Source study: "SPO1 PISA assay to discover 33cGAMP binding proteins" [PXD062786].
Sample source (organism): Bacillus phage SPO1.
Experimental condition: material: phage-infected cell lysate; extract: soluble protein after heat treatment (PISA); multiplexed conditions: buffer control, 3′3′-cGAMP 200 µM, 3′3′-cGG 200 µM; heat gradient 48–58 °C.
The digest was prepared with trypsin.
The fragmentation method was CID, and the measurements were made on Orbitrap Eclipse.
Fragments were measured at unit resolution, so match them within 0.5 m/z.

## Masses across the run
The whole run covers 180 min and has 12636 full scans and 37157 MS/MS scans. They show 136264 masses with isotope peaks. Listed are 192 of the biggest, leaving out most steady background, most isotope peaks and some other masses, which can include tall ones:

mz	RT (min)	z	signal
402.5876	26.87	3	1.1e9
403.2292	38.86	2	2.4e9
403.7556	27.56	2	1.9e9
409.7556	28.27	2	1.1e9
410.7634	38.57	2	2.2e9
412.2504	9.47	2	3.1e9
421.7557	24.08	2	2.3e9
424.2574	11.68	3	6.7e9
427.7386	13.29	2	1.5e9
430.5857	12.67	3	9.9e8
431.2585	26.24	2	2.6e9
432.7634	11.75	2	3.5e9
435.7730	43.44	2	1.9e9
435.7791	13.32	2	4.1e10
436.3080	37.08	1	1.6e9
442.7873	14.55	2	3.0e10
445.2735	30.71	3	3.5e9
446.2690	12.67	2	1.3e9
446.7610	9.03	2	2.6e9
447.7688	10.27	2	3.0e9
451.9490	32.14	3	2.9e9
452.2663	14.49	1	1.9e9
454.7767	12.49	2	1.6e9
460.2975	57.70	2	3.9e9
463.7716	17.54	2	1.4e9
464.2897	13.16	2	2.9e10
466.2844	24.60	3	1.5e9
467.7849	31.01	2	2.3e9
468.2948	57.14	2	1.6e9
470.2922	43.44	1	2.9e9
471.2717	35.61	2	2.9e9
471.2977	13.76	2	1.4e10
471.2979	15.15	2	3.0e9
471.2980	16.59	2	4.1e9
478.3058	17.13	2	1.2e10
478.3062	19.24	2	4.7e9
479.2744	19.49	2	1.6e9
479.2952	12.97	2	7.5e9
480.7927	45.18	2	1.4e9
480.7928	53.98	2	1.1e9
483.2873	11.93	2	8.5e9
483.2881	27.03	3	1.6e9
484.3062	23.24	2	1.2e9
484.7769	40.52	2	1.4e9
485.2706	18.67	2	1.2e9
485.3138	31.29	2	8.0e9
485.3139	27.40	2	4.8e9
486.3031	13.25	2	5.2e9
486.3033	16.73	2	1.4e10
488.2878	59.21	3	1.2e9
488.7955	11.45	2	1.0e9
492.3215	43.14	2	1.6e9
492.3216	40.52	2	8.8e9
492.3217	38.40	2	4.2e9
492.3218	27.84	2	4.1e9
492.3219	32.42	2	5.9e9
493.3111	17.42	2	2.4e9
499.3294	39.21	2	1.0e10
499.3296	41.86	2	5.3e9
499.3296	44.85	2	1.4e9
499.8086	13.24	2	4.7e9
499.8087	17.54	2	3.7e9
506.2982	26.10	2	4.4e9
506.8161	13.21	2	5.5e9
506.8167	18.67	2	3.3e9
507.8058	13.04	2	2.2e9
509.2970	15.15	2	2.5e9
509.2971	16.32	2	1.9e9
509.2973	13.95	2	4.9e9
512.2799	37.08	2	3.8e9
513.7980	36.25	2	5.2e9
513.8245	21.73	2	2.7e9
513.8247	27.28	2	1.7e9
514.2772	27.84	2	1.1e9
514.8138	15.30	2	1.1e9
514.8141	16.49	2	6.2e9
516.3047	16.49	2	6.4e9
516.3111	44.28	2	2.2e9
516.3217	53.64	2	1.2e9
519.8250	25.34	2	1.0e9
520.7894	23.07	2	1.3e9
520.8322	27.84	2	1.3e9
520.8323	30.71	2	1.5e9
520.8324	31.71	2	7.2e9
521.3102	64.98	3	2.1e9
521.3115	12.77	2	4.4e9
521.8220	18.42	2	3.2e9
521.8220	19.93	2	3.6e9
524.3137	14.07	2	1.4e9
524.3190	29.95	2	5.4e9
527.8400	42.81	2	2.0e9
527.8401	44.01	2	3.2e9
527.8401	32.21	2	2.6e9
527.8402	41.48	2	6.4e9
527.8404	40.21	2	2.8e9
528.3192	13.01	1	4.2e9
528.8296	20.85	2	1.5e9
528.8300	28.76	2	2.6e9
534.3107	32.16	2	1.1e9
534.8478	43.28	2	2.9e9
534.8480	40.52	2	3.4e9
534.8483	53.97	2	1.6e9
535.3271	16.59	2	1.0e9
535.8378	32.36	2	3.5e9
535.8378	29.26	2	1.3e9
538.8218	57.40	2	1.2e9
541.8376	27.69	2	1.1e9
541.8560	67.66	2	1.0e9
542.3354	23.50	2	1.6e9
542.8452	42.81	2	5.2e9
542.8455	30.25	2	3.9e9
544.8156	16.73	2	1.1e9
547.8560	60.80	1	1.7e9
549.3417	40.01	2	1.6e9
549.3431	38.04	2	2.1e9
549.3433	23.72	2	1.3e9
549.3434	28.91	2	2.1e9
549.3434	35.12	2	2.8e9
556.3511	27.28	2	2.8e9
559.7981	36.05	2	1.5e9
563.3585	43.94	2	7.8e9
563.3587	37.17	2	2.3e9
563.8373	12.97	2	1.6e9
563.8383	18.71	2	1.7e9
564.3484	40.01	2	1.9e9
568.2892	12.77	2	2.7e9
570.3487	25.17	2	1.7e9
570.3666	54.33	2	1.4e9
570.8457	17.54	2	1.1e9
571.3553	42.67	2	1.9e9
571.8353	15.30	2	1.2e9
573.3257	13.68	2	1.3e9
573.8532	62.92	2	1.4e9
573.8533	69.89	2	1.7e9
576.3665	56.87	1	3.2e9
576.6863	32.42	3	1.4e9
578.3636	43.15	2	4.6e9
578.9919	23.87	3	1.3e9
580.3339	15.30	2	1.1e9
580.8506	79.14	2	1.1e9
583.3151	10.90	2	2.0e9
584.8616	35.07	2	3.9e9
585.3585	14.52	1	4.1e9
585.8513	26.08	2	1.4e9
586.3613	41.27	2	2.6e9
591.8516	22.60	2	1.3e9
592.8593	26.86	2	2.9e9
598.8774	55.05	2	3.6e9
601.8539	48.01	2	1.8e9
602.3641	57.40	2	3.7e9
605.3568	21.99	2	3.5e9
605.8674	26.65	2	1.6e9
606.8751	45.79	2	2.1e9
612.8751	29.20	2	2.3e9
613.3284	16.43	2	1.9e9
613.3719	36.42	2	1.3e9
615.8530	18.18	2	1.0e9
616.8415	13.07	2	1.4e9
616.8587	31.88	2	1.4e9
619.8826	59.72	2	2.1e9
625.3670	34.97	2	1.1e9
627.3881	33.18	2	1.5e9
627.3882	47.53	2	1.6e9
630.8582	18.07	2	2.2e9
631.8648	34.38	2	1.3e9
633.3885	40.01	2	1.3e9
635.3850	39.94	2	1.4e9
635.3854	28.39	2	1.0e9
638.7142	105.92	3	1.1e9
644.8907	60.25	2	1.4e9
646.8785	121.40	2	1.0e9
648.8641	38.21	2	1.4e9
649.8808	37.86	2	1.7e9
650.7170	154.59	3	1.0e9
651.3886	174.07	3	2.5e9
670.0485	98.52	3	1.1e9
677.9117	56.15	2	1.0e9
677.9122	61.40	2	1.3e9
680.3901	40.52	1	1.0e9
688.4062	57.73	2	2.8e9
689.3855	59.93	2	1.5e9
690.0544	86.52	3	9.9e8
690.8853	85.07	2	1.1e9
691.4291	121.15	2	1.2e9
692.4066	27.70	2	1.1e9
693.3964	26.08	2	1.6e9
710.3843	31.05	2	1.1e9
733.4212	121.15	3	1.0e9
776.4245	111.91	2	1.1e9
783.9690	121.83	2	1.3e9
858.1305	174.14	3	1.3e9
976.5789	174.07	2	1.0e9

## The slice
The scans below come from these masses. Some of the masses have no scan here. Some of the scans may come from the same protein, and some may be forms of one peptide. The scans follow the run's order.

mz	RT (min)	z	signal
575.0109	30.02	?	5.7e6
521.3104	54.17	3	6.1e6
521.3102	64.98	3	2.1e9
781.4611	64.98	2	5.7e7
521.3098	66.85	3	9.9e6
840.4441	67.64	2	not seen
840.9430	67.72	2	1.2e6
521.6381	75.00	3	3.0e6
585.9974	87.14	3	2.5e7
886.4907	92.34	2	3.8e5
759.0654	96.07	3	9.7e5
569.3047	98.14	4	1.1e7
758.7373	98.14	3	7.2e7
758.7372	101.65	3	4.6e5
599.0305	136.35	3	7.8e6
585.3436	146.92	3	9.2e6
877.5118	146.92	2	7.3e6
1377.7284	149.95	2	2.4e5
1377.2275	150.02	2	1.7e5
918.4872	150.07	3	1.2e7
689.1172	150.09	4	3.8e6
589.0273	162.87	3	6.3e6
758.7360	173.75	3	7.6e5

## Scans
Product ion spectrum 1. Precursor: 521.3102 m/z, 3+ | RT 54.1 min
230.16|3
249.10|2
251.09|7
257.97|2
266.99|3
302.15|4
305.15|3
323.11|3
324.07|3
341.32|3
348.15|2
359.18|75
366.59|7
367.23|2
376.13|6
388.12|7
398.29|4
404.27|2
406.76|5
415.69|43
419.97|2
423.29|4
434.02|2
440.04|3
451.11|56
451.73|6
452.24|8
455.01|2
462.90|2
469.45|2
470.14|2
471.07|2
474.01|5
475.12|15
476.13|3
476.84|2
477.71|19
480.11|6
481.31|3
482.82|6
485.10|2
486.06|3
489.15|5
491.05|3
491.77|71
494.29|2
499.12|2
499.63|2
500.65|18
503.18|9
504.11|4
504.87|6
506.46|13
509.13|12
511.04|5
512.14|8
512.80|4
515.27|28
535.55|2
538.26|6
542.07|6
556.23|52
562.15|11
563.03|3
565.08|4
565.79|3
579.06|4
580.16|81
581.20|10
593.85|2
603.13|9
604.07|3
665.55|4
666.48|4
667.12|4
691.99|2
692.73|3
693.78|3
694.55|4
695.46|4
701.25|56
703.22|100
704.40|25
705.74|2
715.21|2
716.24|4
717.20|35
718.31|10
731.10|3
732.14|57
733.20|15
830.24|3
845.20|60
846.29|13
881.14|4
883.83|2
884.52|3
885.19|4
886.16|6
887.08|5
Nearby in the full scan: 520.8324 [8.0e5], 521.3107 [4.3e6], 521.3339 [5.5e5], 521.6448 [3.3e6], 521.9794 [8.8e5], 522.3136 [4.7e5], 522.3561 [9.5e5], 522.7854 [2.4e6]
Assignments:
mz,ion
580.16,y2
359.18,y3++
491.77,b6++
845.20,b5
732.14,b4
451.11,y1
556.23,b7++
415.69,y4++
717.20,y3
515.27,p-H2O+++
475.12,b2
733.20,b4 13C
846.29,b5 13C
562.15,y2-H2O
718.31,y3 13C
581.20,y2 13C
603.13,b3
376.13,b1
830.24,y4
563.03,y2-H2O 13C
604.07,b3 13C
476.13,b2 13C
Call: (+304.21)-AVQELHEK(+304.21), confident

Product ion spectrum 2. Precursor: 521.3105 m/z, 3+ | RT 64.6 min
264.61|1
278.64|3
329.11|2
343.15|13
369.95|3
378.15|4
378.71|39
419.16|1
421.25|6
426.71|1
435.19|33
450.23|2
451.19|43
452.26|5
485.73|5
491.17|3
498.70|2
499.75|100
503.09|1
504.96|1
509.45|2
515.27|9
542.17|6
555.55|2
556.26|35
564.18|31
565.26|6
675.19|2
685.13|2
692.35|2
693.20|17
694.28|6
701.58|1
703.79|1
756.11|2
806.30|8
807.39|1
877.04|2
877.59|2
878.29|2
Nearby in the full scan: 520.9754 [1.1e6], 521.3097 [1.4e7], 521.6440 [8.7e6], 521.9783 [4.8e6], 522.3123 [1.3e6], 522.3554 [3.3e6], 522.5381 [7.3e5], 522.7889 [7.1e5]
Assignments:
mz,ion
499.75,b6++
451.19,y1
378.71,b4++
556.26,b7++
435.19,b5++
564.18,y2
693.20,y3
343.15,b3++
515.27,p-H2O+++
806.30,y4
565.26,y2 13C
694.28,y3 13C
452.26,y1 13C
278.64,b2++
685.13,b3
807.39,y4 13C
Call: (+304.21)-NHEALEIK(+304.21), confident

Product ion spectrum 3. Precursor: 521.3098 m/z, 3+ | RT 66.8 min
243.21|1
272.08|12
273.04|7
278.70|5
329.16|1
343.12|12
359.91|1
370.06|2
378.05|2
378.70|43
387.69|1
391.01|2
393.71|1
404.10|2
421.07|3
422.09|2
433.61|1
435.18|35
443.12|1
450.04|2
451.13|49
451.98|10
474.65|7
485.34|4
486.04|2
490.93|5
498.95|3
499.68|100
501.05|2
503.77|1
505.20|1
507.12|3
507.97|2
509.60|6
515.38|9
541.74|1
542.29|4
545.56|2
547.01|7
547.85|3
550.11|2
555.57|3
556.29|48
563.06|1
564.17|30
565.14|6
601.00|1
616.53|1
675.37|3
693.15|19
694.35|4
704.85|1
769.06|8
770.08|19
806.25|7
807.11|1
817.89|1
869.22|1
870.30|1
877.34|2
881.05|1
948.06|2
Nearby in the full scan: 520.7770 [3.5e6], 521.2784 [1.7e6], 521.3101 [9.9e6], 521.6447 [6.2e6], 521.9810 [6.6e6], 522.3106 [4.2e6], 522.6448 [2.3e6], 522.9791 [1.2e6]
Same precursor as scan 2, but 2 min later. Recurring here: that scan's b3++, b4++, b5++, b6++, y1, y2, y3 and y4.
Assignments:
mz,ion
499.68,b6++
451.13,y1
556.29,b7++ or b2
378.70,b4++
435.18,b5++
564.17,y2
693.15,y3
343.12,b3++
451.98,y1 13C
515.38,p-H2O+++
806.25,y4
565.14,y2 13C
278.70,b2++
675.37,y3-H2O
807.11,y4 13C
Call: (+304.21)-NHEALEIK(+304.21), confident

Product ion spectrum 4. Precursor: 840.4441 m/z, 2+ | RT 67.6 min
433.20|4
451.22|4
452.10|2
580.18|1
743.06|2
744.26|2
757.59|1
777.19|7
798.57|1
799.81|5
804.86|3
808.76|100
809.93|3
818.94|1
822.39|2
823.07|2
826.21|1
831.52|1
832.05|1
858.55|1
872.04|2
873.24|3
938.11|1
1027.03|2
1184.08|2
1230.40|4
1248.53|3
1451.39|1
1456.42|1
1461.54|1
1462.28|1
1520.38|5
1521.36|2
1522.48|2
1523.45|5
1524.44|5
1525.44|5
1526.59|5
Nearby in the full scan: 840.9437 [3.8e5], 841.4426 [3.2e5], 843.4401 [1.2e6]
Assignments:
mz,ion
808.76,b4
451.22,y1
1230.40,y7-NH3
809.93,b4 13C
452.10,y1 13C
Call: (+304.21)-QLM(+15.99)DEYEK(+304.21), fairly confident

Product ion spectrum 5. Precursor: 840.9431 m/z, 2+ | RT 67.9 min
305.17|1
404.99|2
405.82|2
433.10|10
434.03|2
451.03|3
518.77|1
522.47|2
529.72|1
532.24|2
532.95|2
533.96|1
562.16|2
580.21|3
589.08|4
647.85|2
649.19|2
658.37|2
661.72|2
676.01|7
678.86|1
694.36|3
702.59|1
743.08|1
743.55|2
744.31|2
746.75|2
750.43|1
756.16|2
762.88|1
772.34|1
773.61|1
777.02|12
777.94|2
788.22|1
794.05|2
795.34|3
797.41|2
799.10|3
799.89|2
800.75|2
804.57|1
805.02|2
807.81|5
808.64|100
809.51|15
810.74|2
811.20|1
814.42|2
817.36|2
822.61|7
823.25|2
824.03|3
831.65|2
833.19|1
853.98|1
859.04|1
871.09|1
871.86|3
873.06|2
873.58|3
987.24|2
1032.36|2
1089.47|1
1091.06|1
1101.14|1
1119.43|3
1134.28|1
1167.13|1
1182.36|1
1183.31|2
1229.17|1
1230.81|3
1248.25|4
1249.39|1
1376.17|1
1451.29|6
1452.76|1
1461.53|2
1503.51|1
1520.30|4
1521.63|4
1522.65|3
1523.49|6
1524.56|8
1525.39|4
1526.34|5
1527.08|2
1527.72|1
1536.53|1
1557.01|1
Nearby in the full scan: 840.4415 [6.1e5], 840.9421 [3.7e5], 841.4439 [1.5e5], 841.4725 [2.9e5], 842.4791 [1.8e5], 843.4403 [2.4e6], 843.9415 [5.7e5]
Assignments:
mz,ion
808.64,b4
809.51,b4 13C
433.10,b1
451.03,y1
580.21,y2
434.03,b1 13C
562.16,y2-H2O
Call: (+304.21)-QLM(+15.99)DEYEK(+304.21) selected as M+1, fairly confident

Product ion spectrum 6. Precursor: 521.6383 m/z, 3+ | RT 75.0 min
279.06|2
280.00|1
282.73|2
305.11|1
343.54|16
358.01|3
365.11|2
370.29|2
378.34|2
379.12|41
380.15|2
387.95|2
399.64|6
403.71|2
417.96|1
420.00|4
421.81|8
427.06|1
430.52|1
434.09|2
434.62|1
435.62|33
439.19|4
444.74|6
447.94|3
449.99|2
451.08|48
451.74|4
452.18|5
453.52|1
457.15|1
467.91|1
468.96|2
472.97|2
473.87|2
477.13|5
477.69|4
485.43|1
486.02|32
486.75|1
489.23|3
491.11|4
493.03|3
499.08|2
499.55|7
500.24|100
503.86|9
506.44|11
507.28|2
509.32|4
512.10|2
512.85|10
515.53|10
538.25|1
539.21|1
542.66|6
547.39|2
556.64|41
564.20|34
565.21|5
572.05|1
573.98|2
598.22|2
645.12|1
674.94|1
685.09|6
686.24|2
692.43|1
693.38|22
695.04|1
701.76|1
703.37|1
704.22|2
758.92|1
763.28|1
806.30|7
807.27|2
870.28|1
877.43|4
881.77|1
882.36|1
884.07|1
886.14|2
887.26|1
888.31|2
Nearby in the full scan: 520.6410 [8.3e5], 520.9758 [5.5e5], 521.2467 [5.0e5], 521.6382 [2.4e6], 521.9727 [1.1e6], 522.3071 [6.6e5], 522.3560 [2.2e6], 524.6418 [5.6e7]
Compared with scan 2, the neutral mass is about 0.98 Da heavier. Shared peaks include scan 2's b4++, b5++, b6++, b7++, y1, y2, y3 and y4.
Assignments:
mz,ion
500.24,b6++
451.08,y1
556.64,b7++
379.12,b4++
564.20,y2
435.62,b5++
693.38,y3
343.54,b3++
515.53,p-H2O+++
503.86,y6++
806.30,y4
565.21,y2 13C
877.43,y5
439.19,y5++
420.00,b1
434.09,y1-NH3
807.27,y4 13C
Call: (+304.21)-N(+0.98)HEALEIK(+304.21), confident

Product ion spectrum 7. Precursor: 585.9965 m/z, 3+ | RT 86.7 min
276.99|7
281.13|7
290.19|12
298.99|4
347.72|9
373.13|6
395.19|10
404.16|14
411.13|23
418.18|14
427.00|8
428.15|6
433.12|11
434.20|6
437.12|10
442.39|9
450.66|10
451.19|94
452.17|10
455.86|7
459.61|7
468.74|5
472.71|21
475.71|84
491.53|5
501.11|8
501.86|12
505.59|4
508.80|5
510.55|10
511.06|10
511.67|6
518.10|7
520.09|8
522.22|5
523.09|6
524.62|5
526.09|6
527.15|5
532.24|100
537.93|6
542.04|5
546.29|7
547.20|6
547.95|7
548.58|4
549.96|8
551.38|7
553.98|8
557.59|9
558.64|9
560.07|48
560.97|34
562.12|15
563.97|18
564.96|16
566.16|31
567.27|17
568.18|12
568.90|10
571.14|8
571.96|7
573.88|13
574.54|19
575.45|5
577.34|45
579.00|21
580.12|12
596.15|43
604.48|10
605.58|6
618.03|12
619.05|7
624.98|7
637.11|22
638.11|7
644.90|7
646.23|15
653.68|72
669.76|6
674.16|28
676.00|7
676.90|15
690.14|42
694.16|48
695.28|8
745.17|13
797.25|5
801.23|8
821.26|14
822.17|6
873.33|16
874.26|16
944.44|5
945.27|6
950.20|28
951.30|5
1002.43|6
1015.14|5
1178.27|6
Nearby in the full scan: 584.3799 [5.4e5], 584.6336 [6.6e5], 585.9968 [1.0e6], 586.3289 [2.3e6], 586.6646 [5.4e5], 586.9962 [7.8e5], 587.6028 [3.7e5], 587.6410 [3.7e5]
Assignments:
mz,ion
451.19,y1
653.68,b9++
560.07,b7++
596.15,b8++
566.16,y2
637.11,y3
873.33,b5
418.18,b1
501.86,b6-H2O++
433.12,y1-H2O or y5-H2O++
452.17,y1 13C
437.12,b5++
510.55,b6++
442.39,y5++
557.59,y7++
638.11,y3 13C
669.76,y9++
Call: (+304.21)-LPQTEM(+15.99)VADK(+304.21), fairly confident

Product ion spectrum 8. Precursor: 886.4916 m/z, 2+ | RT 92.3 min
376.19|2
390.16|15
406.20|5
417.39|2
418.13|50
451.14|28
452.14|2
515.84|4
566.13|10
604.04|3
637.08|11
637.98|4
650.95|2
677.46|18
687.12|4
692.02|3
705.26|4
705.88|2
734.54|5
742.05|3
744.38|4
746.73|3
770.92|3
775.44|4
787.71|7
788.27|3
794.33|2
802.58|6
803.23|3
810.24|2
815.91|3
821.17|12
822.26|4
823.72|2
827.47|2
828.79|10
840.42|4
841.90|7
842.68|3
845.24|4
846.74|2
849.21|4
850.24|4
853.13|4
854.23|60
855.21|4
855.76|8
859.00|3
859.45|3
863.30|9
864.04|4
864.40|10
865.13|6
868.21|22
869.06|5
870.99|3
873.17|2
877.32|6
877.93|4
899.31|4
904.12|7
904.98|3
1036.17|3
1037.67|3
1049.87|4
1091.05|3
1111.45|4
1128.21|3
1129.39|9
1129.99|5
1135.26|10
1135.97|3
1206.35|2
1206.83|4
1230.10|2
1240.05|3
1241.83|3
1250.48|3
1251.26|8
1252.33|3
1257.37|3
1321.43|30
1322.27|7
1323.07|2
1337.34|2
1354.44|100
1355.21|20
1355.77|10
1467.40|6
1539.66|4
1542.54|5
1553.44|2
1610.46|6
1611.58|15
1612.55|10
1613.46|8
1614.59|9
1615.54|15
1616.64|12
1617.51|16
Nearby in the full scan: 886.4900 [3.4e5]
Relative to scan 7, this peptide measures about 16.00 Da heavier. Recurring here: scan 7's b1, y1, y2 and y3.
Assignments:
mz,ion
1354.44,y9
418.13,b1
1321.43,b9
451.14,y1
390.16,a1
637.08,y3
1135.26,b7
566.13,y2
1129.39,y7
1322.27,b9 13C
877.32,p-H2O++
744.38,b4
899.31,y5
1111.45,y7-H2O
637.98,y3 13C
1257.37,y8
1206.35,b8
452.14,y1 13C
Call: (+304.21)-LPQTEM(+31.99)VADK(+304.21), fairly confident

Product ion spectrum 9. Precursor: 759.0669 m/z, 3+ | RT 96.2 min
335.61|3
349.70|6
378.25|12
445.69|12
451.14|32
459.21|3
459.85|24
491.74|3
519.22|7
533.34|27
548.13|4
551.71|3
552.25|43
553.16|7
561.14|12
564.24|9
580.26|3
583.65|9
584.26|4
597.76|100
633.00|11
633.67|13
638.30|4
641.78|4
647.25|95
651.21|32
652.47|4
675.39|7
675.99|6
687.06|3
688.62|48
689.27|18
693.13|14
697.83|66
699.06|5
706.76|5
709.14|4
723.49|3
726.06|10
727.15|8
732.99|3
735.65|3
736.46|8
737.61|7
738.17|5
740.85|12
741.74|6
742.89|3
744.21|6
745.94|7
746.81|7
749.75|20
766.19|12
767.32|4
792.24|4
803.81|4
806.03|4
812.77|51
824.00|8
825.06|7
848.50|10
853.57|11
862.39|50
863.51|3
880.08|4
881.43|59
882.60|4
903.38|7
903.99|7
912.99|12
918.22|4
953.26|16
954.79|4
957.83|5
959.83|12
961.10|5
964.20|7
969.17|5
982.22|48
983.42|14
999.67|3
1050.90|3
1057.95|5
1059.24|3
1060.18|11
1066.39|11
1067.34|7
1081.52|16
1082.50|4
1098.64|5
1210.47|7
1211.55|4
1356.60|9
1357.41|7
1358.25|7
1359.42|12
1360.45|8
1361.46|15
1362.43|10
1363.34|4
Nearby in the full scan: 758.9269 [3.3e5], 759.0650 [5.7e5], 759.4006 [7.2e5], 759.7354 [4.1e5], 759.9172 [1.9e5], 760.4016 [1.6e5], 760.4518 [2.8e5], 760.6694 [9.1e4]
Assignments:
mz,ion
597.76,b9++
647.25,b10++
697.83,b11++
881.43,y5
812.77,b13++
862.39,b14++
688.62,b11-H2O++
982.22,y6
552.25,y2
651.21,y3
451.14,y1
533.34,b8++
459.85,b7++
1081.52,y7
766.19,y4
378.25,b6++
912.99,b15++ or y14-H2O++
561.14,b4
1210.47,y8
553.16,y2 13C
918.22,b7
882.60,y5 13C
1211.55,y8 13C
767.32,y4 13C
1082.50,y7 13C
Call: (+304.21)-GAGAHGYFEVTN(+0.98)DVTK(+304.21), confident

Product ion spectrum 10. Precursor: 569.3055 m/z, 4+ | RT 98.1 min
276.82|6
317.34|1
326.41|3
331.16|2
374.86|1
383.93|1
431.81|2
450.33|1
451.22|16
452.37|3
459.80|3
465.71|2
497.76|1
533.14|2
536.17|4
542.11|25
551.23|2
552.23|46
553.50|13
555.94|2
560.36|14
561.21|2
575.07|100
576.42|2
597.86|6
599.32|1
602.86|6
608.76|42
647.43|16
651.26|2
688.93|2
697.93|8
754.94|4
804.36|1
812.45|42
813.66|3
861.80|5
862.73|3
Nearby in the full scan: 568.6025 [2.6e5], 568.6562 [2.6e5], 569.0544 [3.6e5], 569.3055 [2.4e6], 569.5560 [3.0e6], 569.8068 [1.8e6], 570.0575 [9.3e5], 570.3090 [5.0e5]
Relative to scan 9, the neutral mass is about 0.99 Da lighter. Shared peaks include scan 9's b7++, b9++, b10++, b11++, b13++, y1 and y2.
Assignments:
mz,ion
552.23,y2
812.45,b13++
451.22,y1
647.43,b10++
697.93,b11++
597.86,b9++
861.80,b14++
754.94,b12++
452.37,y1 13C
459.80,b7++
688.93,b11-H2O++
Call: (+304.21)-GAGAHGYFEVTNDVTK(+304.21), confident

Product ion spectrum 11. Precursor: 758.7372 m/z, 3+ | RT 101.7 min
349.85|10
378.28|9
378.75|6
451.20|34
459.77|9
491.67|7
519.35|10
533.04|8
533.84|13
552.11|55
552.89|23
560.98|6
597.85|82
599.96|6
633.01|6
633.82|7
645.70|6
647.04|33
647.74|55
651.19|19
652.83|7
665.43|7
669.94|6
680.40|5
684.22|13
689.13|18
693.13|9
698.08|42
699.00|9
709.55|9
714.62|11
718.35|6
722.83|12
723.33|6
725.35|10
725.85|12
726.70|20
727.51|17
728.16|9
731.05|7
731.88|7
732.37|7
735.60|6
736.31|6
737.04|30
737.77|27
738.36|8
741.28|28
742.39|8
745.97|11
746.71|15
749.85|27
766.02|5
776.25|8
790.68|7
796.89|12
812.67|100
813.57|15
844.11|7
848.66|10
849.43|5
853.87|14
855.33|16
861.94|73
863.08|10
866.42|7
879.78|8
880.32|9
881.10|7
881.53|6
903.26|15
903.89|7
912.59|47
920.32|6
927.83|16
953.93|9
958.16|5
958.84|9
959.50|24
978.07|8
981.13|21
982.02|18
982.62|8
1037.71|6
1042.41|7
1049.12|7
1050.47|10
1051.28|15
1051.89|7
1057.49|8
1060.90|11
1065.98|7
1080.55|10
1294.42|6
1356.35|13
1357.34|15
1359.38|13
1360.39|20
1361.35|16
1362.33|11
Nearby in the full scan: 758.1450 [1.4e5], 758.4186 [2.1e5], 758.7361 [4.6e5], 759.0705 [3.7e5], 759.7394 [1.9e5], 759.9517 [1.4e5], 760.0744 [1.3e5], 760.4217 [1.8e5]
Same neutral mass as scan 10, in a different charge state, but 4 min later. The peaks in common include scan 10's b7++, b9++, b10++, b13++, b14++, y1 and y2.
Assignments:
mz,ion
812.67,b13++
597.85,b9++
861.94,b14++
647.74,b10++
552.11,y2
912.59,b15++
698.08,b5 or b11++
451.20,y1
651.19,y3
903.26,b15-H2O++
1356.35,y9
1080.55,y7
378.28,b6++
459.77,b7++
880.32,y5
560.98,b4
Call: (+304.21)-GAGAHGYFEVTNDVTK(+304.21), confident

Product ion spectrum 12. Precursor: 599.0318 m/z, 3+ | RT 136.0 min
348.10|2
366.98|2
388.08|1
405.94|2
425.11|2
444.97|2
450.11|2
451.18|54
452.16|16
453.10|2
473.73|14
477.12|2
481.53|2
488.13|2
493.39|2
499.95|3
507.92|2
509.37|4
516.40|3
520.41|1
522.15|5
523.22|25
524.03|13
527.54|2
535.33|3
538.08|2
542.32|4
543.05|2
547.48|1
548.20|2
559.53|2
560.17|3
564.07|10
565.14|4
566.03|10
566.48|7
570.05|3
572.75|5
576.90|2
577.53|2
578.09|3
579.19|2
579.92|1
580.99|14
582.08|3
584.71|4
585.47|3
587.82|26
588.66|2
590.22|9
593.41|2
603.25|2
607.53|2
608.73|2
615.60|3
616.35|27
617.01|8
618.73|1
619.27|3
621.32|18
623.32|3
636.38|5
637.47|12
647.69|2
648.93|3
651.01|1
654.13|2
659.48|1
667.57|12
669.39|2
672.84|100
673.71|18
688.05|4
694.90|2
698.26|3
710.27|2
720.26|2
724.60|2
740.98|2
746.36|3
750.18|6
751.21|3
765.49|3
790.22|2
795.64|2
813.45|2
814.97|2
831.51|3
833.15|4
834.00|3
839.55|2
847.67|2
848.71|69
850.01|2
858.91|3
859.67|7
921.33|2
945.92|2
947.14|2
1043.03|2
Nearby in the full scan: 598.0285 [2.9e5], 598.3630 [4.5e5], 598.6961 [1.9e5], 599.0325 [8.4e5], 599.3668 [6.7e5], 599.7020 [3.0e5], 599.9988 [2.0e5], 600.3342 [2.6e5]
Assignments:
mz,ion
672.84,b10++
451.18,y1
616.35,b9++
587.82,b8++
523.22,b7++
621.32,y3
452.16,y1 13C
473.73,b6++
564.07,y2
750.18,y4
565.14,y2 13C
833.15,b5
619.27,b3
751.21,y4 13C
425.11,y5++
Call: (+304.21)-EANTILVEGIK(+304.21), confident

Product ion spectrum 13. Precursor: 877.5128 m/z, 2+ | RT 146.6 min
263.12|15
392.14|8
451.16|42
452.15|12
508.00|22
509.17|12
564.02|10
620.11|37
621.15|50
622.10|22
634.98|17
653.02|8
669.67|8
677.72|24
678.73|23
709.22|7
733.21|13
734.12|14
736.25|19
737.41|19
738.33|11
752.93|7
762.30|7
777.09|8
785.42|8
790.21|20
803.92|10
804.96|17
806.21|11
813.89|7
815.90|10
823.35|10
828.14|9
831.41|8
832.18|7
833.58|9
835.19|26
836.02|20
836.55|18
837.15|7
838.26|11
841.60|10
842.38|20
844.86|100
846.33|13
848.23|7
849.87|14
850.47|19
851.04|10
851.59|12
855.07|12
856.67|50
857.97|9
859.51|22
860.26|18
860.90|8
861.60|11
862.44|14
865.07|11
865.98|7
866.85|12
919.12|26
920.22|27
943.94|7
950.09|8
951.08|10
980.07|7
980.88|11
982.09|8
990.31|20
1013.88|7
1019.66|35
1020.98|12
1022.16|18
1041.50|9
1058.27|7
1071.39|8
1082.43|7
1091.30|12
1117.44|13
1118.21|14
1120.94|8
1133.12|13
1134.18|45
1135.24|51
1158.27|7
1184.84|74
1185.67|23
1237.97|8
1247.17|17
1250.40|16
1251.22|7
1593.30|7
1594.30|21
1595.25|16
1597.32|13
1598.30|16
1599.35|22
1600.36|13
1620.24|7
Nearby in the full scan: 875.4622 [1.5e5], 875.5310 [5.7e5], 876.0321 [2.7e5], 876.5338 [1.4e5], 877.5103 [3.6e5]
Assignments:
mz,ion
621.15,y3
1134.18,y8
451.16,y1
620.11,b3
835.19,y5
919.12,b6
622.10,y3 13C
508.00,y2
990.31,a7
736.25,y4
733.21,b4
452.15,y1 13C
392.14,b1
Call: (+304.21)-SIDIADVDIGK(+304.21), confident

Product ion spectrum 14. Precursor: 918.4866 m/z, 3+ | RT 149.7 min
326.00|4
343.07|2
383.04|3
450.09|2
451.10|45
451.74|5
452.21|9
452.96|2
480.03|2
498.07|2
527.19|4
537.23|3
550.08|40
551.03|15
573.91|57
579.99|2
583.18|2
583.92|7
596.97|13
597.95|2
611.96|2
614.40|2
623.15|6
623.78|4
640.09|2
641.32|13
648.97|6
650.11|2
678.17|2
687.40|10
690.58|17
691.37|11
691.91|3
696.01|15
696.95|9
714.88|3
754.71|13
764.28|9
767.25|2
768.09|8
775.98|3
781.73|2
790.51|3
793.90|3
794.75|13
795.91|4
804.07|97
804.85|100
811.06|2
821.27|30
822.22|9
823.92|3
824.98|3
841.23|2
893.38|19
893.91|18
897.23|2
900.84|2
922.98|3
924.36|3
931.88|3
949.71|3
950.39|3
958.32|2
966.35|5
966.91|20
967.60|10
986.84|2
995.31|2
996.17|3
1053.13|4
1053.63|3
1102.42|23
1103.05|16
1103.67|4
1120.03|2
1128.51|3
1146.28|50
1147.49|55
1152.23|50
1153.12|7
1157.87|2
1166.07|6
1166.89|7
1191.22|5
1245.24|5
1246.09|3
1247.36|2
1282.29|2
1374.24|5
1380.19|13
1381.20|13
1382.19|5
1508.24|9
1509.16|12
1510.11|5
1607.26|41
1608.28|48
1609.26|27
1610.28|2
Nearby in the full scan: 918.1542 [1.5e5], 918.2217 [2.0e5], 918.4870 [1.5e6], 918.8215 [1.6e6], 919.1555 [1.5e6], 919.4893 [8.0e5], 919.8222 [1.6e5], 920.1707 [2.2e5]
Assignments:
mz,ion
804.85,b11++
573.91,y8++
1152.23,b18++
1146.28,y8
451.10,y1
550.08,y2
821.27,y5
1102.42,b17++
966.91,b14++
690.58,b9++
551.03,y2 13C
1380.19,b9
794.75,y12++
754.71,b10++
1381.20,b9 13C
641.32,b8++
687.40,y10++
764.28,y4
822.22,y5 13C
623.15,y9++
1128.51,y8-H2O
811.06,b4
Call: (+304.21)-TEEM(+15.99)NQIDVQVPEVGDVVK(+304.21), confident

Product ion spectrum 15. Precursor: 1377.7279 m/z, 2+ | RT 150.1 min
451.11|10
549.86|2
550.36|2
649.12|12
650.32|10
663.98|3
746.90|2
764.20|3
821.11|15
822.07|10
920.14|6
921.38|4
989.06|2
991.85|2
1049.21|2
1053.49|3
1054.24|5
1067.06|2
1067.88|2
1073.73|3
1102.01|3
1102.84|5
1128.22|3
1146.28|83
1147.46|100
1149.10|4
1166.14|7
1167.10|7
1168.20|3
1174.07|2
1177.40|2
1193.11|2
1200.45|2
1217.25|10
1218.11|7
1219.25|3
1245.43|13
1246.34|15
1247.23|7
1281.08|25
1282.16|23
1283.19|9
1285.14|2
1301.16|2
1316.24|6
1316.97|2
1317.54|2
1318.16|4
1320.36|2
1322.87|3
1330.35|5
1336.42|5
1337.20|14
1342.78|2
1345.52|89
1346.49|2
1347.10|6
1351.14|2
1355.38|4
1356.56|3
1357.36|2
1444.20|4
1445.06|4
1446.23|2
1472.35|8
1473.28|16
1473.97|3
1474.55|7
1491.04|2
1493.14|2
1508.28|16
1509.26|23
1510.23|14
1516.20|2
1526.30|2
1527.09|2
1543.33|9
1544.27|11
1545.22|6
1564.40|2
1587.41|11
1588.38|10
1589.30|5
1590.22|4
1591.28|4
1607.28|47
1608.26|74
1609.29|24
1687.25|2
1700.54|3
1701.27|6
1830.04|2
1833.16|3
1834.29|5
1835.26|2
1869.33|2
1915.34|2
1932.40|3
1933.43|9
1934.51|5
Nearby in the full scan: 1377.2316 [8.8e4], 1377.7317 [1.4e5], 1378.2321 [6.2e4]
Assignments:
mz,ion
1146.28,y8
1508.28,b10
821.11,y5
1245.43,y9
649.12,y3
1587.41,y12
451.11,y1
822.07,y5 13C
1588.38,y12 13C
1166.14,b7
920.14,y6
1355.38,y10-H2O
1149.10,b7-NH3
764.20,y4
663.98,b3
1700.54,y13
Call: (+304.21)-TEEM(+15.99)NQIDVQVPEVGDVVK(+304.21) selected as M+1, confident

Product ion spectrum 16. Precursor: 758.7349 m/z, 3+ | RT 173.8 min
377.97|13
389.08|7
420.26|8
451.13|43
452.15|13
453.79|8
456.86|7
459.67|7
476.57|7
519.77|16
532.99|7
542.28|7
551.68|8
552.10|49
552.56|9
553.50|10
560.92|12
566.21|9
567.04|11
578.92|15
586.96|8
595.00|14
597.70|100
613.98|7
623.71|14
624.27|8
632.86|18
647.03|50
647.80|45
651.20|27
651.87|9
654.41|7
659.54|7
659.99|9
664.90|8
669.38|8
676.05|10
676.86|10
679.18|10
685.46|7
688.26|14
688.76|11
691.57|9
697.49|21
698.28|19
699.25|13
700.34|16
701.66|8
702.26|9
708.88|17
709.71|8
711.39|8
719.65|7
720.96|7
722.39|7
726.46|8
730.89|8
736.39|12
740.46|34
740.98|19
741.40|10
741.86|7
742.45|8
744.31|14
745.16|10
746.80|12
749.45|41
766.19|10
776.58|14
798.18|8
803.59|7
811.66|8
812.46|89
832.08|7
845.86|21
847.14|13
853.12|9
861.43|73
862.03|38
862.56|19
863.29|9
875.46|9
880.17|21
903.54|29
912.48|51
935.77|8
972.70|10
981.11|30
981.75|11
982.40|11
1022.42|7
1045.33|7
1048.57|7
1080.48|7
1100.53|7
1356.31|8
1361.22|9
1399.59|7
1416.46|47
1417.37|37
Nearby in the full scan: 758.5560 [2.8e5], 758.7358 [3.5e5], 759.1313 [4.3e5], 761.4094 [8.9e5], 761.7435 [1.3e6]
The same precursor as scan 11, but 72 min later. Recurring here: that scan's b9++, b13++, b15++, y1, y2, y3, y5 and y7.
Assignments:
mz,ion
597.70,b9++
812.46,b13++
861.43,b14++
912.48,b15++
647.03,b10++
552.10,y2
451.13,y1
651.20,y3
880.17,y5
697.49,b11++
377.97,b6++
452.15,y1 13C
560.92,b4
688.76,b11-H2O++
766.19,y4
679.18,y9++
863.29,y5-NH3
1080.48,y7
459.67,b7++
Call: (+304.21)-GAGAHGYFEVTNDVTK(+304.21), confident

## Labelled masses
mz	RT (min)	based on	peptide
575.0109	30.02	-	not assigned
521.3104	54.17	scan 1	(+304.21)-AVQELHEK(+304.21)
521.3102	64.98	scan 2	(+304.21)-NHEALEIK(+304.21)
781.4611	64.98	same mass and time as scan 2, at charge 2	(+304.21)-NHEALEIK(+304.21)
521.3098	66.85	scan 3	(+304.21)-NHEALEIK(+304.21)
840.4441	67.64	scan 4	(+304.21)-QLM(+15.99)DEYEK(+304.21)
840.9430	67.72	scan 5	(+304.21)-QLM(+15.99)DEYEK(+304.21) selected as M+1
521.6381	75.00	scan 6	(+304.21)-N(+0.98)HEALEIK(+304.21)
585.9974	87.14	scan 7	(+304.21)-LPQTEM(+15.99)VADK(+304.21)
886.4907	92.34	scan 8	(+304.21)-LPQTEM(+31.99)VADK(+304.21)
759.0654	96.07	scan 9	(+304.21)-GAGAHGYFEVTN(+0.98)DVTK(+304.21)
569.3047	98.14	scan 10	(+304.21)-GAGAHGYFEVTNDVTK(+304.21)
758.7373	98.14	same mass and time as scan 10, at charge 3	(+304.21)-GAGAHGYFEVTNDVTK(+304.21)
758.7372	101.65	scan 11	(+304.21)-GAGAHGYFEVTNDVTK(+304.21)
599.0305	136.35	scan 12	(+304.21)-EANTILVEGIK(+304.21)
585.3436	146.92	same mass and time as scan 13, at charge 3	(+304.21)-SIDIADVDIGK(+304.21)
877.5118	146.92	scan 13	(+304.21)-SIDIADVDIGK(+304.21)
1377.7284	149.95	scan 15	(+304.21)-TEEM(+15.99)NQIDVQVPEVGDVVK(+304.21) selected as M+1
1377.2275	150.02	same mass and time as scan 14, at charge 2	(+304.21)-TEEM(+15.99)NQIDVQVPEVGDVVK(+304.21)
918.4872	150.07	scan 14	(+304.21)-TEEM(+15.99)NQIDVQVPEVGDVVK(+304.21)
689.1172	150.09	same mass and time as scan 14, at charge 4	(+304.21)-TEEM(+15.99)NQIDVQVPEVGDVVK(+304.21)
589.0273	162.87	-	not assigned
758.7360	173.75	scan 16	(+304.21)-GAGAHGYFEVTNDVTK(+304.21)